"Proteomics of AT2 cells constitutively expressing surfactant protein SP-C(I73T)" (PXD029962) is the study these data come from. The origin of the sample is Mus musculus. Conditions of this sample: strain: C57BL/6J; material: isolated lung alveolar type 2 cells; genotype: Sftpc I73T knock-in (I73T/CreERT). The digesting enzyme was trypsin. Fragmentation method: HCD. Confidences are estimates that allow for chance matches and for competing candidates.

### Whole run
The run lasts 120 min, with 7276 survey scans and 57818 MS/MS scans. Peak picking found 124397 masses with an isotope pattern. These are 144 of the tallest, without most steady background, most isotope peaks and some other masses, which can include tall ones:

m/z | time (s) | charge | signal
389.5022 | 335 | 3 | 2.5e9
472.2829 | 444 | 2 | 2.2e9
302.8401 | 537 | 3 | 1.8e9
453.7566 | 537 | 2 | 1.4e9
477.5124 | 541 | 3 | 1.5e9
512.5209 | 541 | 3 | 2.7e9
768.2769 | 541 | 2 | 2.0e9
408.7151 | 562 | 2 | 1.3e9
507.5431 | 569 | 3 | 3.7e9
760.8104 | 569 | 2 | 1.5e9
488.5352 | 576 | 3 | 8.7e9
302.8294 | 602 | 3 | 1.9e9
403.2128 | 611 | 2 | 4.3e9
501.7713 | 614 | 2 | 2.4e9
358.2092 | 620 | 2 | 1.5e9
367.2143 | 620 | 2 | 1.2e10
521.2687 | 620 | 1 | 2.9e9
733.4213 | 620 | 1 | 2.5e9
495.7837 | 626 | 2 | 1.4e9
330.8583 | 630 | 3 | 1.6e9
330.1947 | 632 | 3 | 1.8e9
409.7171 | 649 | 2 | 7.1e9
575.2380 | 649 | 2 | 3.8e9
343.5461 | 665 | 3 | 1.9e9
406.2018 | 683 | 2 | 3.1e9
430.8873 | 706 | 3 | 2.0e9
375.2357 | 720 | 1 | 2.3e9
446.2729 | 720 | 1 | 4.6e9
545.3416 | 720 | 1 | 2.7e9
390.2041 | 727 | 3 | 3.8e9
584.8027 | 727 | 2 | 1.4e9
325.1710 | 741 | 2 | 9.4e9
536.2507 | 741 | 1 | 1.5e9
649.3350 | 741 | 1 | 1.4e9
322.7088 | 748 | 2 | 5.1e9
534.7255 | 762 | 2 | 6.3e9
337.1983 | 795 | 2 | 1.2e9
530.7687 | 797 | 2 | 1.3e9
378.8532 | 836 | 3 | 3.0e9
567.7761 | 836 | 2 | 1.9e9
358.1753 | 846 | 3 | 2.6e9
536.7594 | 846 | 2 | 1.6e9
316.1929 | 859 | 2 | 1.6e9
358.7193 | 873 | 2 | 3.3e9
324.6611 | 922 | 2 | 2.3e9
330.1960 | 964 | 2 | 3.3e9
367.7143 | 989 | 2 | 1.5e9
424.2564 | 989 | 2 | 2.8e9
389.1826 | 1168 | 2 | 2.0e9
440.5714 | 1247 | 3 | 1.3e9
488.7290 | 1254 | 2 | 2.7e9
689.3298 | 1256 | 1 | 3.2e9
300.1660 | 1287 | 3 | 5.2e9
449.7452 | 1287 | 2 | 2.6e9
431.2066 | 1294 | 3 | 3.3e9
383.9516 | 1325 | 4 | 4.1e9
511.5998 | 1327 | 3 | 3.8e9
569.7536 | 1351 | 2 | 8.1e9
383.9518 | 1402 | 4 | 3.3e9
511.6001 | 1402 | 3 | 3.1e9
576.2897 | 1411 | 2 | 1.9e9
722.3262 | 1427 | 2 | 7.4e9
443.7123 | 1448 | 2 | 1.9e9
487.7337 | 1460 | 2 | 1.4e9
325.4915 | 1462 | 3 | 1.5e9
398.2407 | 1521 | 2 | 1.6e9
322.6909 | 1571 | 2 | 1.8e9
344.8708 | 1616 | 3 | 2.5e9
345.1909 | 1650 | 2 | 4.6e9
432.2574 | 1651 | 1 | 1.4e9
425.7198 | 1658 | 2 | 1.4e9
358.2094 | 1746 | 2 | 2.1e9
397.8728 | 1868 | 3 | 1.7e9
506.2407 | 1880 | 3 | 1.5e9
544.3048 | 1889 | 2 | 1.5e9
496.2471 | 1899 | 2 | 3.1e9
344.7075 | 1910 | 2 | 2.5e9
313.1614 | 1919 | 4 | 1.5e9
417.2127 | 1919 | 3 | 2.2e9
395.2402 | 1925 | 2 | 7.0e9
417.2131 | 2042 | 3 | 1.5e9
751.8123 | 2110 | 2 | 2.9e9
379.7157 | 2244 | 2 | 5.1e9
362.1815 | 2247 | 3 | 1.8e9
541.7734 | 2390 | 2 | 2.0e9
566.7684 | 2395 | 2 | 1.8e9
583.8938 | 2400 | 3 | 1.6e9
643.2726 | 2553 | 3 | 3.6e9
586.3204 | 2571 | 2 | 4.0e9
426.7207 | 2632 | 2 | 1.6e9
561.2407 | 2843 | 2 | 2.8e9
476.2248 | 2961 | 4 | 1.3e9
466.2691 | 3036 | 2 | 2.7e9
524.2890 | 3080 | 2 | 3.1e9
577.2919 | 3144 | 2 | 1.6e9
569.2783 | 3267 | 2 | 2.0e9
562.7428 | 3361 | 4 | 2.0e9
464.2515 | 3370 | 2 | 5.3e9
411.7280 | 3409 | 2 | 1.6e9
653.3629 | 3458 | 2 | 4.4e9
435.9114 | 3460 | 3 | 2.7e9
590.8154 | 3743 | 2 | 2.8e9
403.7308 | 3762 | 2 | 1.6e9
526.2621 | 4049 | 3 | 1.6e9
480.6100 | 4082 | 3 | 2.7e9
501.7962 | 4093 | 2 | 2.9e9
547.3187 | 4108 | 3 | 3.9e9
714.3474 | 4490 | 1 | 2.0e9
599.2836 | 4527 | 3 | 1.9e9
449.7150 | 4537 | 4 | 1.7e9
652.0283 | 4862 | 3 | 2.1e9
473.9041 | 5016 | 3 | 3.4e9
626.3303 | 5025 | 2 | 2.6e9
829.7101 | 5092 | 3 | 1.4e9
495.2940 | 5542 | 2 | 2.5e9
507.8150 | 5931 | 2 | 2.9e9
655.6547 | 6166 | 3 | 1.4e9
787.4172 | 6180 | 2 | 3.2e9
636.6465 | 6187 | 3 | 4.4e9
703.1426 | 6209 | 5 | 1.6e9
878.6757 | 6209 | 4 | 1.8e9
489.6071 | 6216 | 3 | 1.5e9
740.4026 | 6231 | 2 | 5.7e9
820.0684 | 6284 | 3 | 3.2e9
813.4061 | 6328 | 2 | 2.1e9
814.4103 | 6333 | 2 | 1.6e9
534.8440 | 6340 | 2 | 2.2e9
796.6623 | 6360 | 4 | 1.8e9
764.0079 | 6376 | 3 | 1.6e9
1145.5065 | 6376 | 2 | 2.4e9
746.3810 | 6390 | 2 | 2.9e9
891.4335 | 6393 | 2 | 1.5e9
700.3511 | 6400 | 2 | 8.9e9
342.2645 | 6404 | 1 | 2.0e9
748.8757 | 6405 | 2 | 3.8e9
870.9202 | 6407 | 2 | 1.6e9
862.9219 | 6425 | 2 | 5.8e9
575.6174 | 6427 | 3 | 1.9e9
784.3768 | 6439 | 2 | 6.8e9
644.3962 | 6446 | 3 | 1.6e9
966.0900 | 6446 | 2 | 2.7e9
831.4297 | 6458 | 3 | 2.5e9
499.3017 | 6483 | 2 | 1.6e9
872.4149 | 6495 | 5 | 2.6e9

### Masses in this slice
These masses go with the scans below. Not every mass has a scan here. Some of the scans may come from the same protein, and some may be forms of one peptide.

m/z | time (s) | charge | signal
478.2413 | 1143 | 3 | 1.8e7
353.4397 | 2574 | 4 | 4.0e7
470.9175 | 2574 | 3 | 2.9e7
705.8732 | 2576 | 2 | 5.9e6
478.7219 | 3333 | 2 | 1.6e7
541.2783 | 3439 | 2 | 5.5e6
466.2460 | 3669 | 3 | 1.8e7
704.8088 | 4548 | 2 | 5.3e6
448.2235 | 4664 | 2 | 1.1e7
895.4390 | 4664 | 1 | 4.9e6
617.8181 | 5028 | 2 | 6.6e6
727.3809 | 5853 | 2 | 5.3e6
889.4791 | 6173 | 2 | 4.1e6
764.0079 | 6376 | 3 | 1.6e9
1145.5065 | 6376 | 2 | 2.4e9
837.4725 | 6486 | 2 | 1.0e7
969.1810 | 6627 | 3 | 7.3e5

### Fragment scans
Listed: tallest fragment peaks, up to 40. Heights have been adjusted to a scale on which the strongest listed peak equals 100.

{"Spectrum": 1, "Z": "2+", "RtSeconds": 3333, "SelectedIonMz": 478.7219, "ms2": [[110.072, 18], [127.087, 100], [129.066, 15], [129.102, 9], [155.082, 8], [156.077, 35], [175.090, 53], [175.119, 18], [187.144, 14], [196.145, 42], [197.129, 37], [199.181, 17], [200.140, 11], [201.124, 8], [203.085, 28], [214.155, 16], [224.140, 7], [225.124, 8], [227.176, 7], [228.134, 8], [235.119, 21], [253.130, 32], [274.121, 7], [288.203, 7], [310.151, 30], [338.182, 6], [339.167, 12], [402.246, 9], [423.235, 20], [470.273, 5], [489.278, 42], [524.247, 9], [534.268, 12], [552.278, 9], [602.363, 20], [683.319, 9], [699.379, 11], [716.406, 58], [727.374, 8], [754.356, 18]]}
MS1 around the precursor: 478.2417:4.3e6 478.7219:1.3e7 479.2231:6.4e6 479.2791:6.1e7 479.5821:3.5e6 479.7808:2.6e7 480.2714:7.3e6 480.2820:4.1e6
First choice: AMAMELGPH
Probability: 0.99
From: Carbonyl reductase [NADPH] 2 (Cbr2, P08074)
Annotated peaks:
ion	m/z
H immonium	110.072
y1	156.077
a2	175.090
b2	203.085
y2-H2O	235.119
y2	253.130
b3	274.121
y3	310.151
y4	423.235
y5-H2O	534.268
y5	552.278
y6	683.319
y7	754.356

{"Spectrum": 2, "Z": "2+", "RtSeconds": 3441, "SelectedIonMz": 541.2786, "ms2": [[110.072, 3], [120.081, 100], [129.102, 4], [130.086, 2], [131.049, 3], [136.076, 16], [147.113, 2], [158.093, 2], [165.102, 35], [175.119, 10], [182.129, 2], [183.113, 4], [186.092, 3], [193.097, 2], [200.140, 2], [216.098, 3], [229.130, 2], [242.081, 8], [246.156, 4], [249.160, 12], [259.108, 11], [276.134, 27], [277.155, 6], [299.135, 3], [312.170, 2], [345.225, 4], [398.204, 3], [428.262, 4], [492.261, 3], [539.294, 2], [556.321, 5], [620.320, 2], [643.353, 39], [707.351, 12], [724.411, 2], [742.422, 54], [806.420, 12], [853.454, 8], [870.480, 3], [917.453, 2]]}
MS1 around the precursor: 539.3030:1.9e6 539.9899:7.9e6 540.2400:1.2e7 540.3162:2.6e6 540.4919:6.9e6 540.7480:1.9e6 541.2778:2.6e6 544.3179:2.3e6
First choice: FQVSQM(ox)VAR
Probability: 0.99
From: Carbonyl reductase [NADPH] 2 (Cbr2, P08074)
Annotated peaks:
ion	m/z
F immonium	120.081
y1-NH3	158.093
y1	175.119
int SQ	216.098
y2-NH3	229.130
y2	246.156
b2-NH3	259.108
b2	276.134
y3	345.225
y4-CH4SO	428.262
y4	492.261
y5-CH4SO	556.321
y5	620.320
y6-CH4SO	643.353
y6	707.351
y7-CH4SO	742.422
y7	806.420
y8-CH4SO	870.480
y8-NH3	917.453

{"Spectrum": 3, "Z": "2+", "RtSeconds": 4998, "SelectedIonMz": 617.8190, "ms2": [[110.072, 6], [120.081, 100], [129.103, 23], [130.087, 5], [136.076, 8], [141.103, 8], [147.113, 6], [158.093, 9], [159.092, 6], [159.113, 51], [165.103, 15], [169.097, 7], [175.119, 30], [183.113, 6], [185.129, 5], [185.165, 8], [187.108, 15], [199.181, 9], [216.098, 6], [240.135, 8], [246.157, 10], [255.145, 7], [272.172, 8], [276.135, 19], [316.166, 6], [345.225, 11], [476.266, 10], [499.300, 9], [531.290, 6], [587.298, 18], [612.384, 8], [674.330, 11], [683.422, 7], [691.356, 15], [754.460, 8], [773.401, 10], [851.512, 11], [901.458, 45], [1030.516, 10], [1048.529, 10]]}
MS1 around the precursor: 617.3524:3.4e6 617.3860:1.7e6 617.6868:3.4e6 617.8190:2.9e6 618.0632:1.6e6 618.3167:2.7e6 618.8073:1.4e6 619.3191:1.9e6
First choice: SVFQVSQ(-nh3)MVAR
Probability: 0.45
Close rivals: SVFQ(-nh3)VSQMVAR - 0.20; anything else - 0.35
From: Carbonyl reductase [NADPH] 2 (Cbr2, P08074), if the peptide is right
Annotated peaks (first sequence):
ion	m/z
F immonium	120.081
y1-NH3	158.093
a2	159.113
b2-H2O	169.097
y1	175.119
b2	187.108
y2	246.157
int FQ	276.135
b3-H2O	316.166
y3	345.225
y4	476.266
y5	587.298
y6	674.330
y7	773.401
y8	901.458
y9-H2O	1030.516
y9	1048.529

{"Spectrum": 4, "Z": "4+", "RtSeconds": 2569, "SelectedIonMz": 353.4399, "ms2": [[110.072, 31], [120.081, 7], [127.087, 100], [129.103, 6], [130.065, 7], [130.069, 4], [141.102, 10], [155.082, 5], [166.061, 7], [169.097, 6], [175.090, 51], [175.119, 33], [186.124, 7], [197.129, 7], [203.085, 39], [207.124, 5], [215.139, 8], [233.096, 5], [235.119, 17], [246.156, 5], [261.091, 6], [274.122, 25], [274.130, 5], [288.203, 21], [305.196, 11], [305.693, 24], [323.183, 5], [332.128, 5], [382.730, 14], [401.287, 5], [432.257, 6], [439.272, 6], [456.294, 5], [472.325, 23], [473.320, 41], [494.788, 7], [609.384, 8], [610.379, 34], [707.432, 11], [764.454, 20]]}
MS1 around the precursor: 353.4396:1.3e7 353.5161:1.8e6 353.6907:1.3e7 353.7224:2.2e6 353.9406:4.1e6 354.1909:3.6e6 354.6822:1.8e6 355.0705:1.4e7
Relative to scan 1, this peptide measures about 454.30 Da heavier. Shared peaks include scan 1's b2 and b3. Shifted by that mass: scan 1's y1 to 610.379 (y4 here), y2 to 707.432 (y5 here), y3 to 764.454 (y6 here).
First choice: AMAMELGPHK(cam)IR
Probability: 0.85
Close rivals: anything else - 0.15
From: Carbonyl reductase [NADPH] 2 (Cbr2, P08074)
Annotated peaks:
ion	m/z
H immonium	110.072
int GP-CO	127.087
int GP	155.082
a2	175.090
y1	175.119
b2	203.085
int PH-CO	207.124
int ME-CO	233.096
int PH	235.119
int ME	261.091
b3	274.122
y2	288.203
y4^2	305.693
int HK(cam)	323.183
int AME	332.128
y6^2	382.730
y7^2	439.272
y3-NH3	456.294
y3	473.320
y8-H2O^2	494.788
y4	610.379
y5	707.432
y6	764.454

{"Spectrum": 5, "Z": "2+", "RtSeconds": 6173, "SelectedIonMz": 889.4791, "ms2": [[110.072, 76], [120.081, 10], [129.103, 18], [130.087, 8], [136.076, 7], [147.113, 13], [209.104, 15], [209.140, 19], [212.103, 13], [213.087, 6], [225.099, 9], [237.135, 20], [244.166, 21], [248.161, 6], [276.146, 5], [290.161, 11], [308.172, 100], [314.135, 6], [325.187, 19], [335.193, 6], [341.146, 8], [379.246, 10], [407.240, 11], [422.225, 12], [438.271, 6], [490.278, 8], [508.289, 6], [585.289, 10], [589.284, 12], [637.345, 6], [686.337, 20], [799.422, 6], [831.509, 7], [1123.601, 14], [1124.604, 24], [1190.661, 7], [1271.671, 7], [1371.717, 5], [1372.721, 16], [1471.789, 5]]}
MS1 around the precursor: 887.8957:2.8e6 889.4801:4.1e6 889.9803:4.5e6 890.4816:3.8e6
First choice: VAHVTFPNLITYSSTK
Probability: 0.99
From: Carbonyl reductase [NADPH] 2 (Cbr2, P08074)
Annotated peaks:
ion	m/z
H immonium	110.072
F immonium	120.081
y1-H2O	129.103
y1-NH3	130.087
Y immonium	136.076
y1	147.113
int AH	209.104
int HV-CO	209.140
int PN	212.103
int HV	237.135
y2	248.161
b3-H2O	290.161
b3	308.172
int PNL	325.187
y3	335.193
a4	379.246
b4	407.240
y4	422.225
int PNLI	438.271
b5	508.289
y5	585.289
b6-H2O	637.345
y6	686.337
y7	799.422
y10	1123.601
y12	1371.717

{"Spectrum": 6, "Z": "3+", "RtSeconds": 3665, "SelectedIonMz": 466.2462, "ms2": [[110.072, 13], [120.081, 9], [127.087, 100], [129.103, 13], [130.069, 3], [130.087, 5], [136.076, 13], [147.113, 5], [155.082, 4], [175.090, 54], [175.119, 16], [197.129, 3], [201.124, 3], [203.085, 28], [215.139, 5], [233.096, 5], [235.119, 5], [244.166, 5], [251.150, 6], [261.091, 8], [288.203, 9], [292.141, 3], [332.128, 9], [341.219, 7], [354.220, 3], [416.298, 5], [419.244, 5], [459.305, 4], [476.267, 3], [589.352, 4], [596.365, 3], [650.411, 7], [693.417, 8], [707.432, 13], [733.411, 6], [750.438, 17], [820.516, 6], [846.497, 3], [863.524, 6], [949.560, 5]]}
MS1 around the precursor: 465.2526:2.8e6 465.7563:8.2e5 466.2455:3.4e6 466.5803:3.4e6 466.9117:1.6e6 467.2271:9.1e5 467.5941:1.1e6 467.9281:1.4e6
Compared with scan 4, this peptide measures about 14.01 Da lighter. The peaks in common include scan 4's b2, y1 and y2. Shifted by that mass: scan 4's y3 to 459.305, y4 to 596.365, y5 to 693.417, y6 to 750.438.
First choice: AMAMELGPHK(carb)IR
Probability: 0.85
Close rivals: anything else - 0.15
From: Carbonyl reductase [NADPH] 2 (Cbr2, P08074)
Annotated peaks:
ion	m/z
H immonium	110.072
a2	175.090
y1	175.119
b2	203.085
y2	288.203
int GPH	292.141
int AME	332.128
y3	459.305
y4	596.365
y5	693.417
y6-NH3	733.411
y6	750.438
y7-NH3	846.497
y7	863.524

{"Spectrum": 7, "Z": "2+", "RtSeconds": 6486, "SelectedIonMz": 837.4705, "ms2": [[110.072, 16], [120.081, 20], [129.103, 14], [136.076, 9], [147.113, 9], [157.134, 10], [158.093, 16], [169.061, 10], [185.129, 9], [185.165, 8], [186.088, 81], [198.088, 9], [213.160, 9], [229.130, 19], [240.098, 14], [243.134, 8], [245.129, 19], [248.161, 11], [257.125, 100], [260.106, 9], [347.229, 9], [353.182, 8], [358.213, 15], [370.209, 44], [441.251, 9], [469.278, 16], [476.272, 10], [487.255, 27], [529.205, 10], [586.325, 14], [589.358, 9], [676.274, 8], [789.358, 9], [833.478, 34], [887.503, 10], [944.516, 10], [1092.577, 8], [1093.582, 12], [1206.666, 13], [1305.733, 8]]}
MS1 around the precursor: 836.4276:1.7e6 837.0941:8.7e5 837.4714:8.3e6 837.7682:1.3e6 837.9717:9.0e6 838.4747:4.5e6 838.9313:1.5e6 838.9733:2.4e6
First choice: NAALVIMQPFLEVTK
Probability: 0.99
From: Carbonyl reductase [NADPH] 2 (Cbr2, P08074)
Annotated peaks:
ion	m/z
F immonium	120.081
y1-H2O	129.103
y1	147.113
int AL-CO	157.134
a2	158.093
b2-NH3	169.061
int AL	185.129
int LV-CO	185.165
b2	186.088
int LV	213.160
a3	229.130
b3-NH3	240.098
int LE	243.134
int PF	245.129
y2	248.161
b3	257.125
int MQ	260.106
y3	347.229
b4-NH3	353.182
int PFL	358.213
b4	370.209
b5	469.278
y4	476.272
int PFLE	487.255
int PFLEV	586.325
y5	589.358
y7	833.478
y8-NH3	944.516
y9	1092.577

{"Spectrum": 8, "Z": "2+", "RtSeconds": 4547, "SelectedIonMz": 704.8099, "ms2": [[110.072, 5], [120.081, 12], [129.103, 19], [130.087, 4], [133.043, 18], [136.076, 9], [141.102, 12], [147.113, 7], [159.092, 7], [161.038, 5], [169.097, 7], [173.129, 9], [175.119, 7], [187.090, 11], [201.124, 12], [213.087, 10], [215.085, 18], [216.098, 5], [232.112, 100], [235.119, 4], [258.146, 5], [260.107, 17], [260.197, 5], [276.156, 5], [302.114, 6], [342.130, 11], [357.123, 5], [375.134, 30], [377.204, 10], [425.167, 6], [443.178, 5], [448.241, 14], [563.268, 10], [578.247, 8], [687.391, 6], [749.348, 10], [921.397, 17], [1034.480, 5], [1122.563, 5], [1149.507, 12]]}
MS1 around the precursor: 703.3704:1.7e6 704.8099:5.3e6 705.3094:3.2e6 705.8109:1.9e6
First choice: C(cam)VDLGDWDATEK
Probability: 0.99
From: Carbonyl reductase [NADPH] 2 (Cbr2, P08074)
Annotated peaks:
ion	m/z
y1-H2O	129.103
y1-NH3	130.087
a1	133.043
y1	147.113
W immonium	159.092
a2	232.112
y2-H2O	258.146
b2	260.107
y2	276.156
int DW	302.114
b3-H2O	357.123
b3	375.134
y3	377.204
y4	448.241
y5	563.268
y6	749.348
y8	921.397
y9	1034.480
y10	1149.507

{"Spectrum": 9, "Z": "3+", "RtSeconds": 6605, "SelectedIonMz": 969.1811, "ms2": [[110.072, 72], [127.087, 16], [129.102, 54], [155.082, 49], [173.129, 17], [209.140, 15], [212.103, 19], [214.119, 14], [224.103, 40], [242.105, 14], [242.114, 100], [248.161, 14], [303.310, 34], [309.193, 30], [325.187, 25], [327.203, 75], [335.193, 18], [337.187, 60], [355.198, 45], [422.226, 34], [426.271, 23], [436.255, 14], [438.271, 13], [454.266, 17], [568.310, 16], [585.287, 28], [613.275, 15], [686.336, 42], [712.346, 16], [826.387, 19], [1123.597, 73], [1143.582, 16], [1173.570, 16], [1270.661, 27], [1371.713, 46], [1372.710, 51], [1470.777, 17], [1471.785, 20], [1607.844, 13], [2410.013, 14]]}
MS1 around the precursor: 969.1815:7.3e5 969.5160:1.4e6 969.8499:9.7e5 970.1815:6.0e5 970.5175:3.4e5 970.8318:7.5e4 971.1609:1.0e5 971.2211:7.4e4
Against scan 5, the neutral mass is about 1127.58 Da heavier. The peaks in common include that scan's y2, y3, y4, y5, y6, y10 and y12.
First choice: GVPGSIVNVSSMVAHVTFPNLITYSSTK
Probability: 0.90
From: Carbonyl reductase [NADPH] 2 (Cbr2, P08074)
Annotated peaks:
ion	m/z
H immonium	110.072
a2	129.102
int PGS-H2O	224.103
int PGS	242.114
y2	248.161
int PNL	325.187
int IVN	327.203
y3	335.193
int PGSI	355.198
y4	422.226
int IVNV	426.271
int PNLI	438.271
int PGSIV	454.266
int PGSIVN	568.310
y5	585.287
y6	686.336
y10	1123.597
y11	1270.661
y12	1371.713
y12 isotope	1372.710
y13	1470.777
y13 isotope	1471.785
y14	1607.844

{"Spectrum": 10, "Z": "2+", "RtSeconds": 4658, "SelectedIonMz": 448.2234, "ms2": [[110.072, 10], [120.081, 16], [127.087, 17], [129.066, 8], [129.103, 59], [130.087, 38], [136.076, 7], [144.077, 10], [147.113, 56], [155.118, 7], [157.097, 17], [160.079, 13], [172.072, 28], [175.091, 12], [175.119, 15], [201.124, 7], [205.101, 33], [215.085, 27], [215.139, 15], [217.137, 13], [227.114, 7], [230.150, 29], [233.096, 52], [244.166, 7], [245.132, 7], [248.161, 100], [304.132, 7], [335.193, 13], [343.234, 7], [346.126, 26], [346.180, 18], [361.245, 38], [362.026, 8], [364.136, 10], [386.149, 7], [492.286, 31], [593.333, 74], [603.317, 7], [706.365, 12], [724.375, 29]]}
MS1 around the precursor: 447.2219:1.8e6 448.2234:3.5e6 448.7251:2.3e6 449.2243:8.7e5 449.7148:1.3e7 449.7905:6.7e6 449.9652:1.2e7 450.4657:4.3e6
First choice: (carb)-GAMTMLTK
Probability: 0.90
From: Carbonyl reductase [NADPH] 2 (Cbr2, P08074)
Annotated peaks:
ion	m/z
y1-H2O	129.103
y1-NH3	130.087
a2	144.077
y1	147.113
b2	172.072
int MT-CO	205.101
int MT-H2O	215.085
int LT	215.139
int ML-CO	217.137
y2-H2O	230.150
int MT	233.096
int ML	245.132
y2	248.161
int AMT	304.132
y3-H2O	343.234
int MTM-H2O	346.126
int TML	346.180
y3	361.245
int MTM	364.136
b4-H2O	386.149
y4	492.286
y5	593.333
y6-H2O	706.365
y6	724.375

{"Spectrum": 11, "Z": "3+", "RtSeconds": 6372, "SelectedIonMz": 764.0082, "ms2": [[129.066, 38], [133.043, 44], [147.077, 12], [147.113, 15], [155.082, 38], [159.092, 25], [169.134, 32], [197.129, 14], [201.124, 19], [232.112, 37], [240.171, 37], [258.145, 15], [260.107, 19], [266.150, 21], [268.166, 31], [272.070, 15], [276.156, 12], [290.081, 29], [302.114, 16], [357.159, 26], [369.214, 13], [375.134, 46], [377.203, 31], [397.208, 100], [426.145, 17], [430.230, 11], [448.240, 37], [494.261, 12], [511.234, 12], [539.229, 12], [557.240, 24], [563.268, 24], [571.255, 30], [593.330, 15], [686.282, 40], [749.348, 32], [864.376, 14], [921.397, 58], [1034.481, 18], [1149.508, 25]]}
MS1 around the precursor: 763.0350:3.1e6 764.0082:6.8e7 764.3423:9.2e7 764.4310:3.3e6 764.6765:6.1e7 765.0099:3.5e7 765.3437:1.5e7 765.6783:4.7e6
Against scan 8, the neutral mass is about 881.40 Da heavier. Shared peaks include scan 8's y2, y3, y4, y5, y6, y8, y9 and y10.
First choice: EC(cam)PGIEPVC(cam)VDLGDWDATEK
Probability: 0.99
From: Carbonyl reductase [NADPH] 2 (Cbr2, P08074)
Annotated peaks:
ion	m/z
C(cam) immonium	133.043
y1	147.113
int PG	155.082
W immonium	159.092
int PV-CO	169.134
int PV	197.129
int VC(cam)-CO	232.112
y2-H2O	258.145
int VC(cam)	260.107
int PGI	268.166
b2-H2O	272.070
y2	276.156
b2	290.081
int DW	302.114
int PVC(cam)	357.159
int C(cam)VD	375.134
y3	377.203
int PGIE	397.208
b4-H2O	426.145
y4-H2O	430.230
y4	448.240
int PGIEP	494.261
b5-H2O	539.229
b5	557.240
y5	563.268
int PVC(cam)VD	571.255
int PGIEPV	593.330
b6	686.282
y6	749.348
y7	864.376
y8	921.397
y9	1034.481
y10	1149.508

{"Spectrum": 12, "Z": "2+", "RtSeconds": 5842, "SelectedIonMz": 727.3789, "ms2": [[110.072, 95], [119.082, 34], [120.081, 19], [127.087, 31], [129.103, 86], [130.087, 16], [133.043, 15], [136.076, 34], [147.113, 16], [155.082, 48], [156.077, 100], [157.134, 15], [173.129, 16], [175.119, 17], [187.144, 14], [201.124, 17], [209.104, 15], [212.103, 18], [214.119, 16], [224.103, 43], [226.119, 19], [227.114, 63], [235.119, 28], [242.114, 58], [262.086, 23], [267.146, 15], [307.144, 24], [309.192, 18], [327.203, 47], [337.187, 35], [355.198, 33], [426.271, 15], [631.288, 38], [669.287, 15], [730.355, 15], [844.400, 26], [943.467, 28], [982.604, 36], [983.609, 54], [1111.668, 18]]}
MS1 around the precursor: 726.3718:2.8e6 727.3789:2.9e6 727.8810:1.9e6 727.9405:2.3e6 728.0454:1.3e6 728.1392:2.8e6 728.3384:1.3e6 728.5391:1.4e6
First choice: GVPGSIVNVSSMVAH
Probability: 0.90
From: Carbonyl reductase [NADPH] 2 (Cbr2, P08074)
Annotated peaks:
ion	m/z
H immonium	110.072
a2	129.103
y1	156.077
y2-H2O	209.104
int PGS-H2O	224.103
y2	227.114
int PGS	242.114
int IVN	327.203
int PGSI	355.198
int IVNV	426.271
y6	631.288
y7	730.355
y8	844.400
y9	943.467

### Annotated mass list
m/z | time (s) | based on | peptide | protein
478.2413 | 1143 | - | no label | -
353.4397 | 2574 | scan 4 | AMAMELGPHK(cam)IR | Cbr2
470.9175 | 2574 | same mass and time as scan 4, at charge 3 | AMAMELGPHK(cam)IR | Cbr2
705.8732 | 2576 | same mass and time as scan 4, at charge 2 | AMAMELGPHK(cam)IR | Cbr2
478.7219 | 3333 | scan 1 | AMAMELGPH | Cbr2
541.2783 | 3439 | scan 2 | FQVSQM(ox)VAR | Cbr2
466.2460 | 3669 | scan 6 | AMAMELGPHK(carb)IR | Cbr2
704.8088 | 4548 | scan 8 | C(cam)VDLGDWDATEK | Cbr2
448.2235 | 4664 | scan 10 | (carb)-GAMTMLTK | Cbr2
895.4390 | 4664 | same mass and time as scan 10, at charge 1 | (carb)-GAMTMLTK | Cbr2
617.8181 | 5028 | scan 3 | SVFQVSQ(-nh3)MVAR (only a guess) | Cbr2, if the peptide is right
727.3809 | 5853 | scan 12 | GVPGSIVNVSSMVAH | Cbr2
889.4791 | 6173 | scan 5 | VAHVTFPNLITYSSTK | Cbr2
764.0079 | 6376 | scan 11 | EC(cam)PGIEPVC(cam)VDLGDWDATEK | Cbr2
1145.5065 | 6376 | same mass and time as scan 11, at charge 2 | EC(cam)PGIEPVC(cam)VDLGDWDATEK | Cbr2
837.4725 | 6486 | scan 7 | NAALVIMQPFLEVTK | Cbr2
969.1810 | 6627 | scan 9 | GVPGSIVNVSSMVAHVTFPNLITYSSTK | Cbr2

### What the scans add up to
- Scans 1, 2, 4, 5, 6, 7, 8, 9, 10, 11 and 12: 10 peptides of Carbonyl reductase [NADPH] 2 (Cbr2, P08074). These scans cover residues 50-69, 83-97, 112-120 and 126-173 of its 244 residues. Scan 3 may belong here too.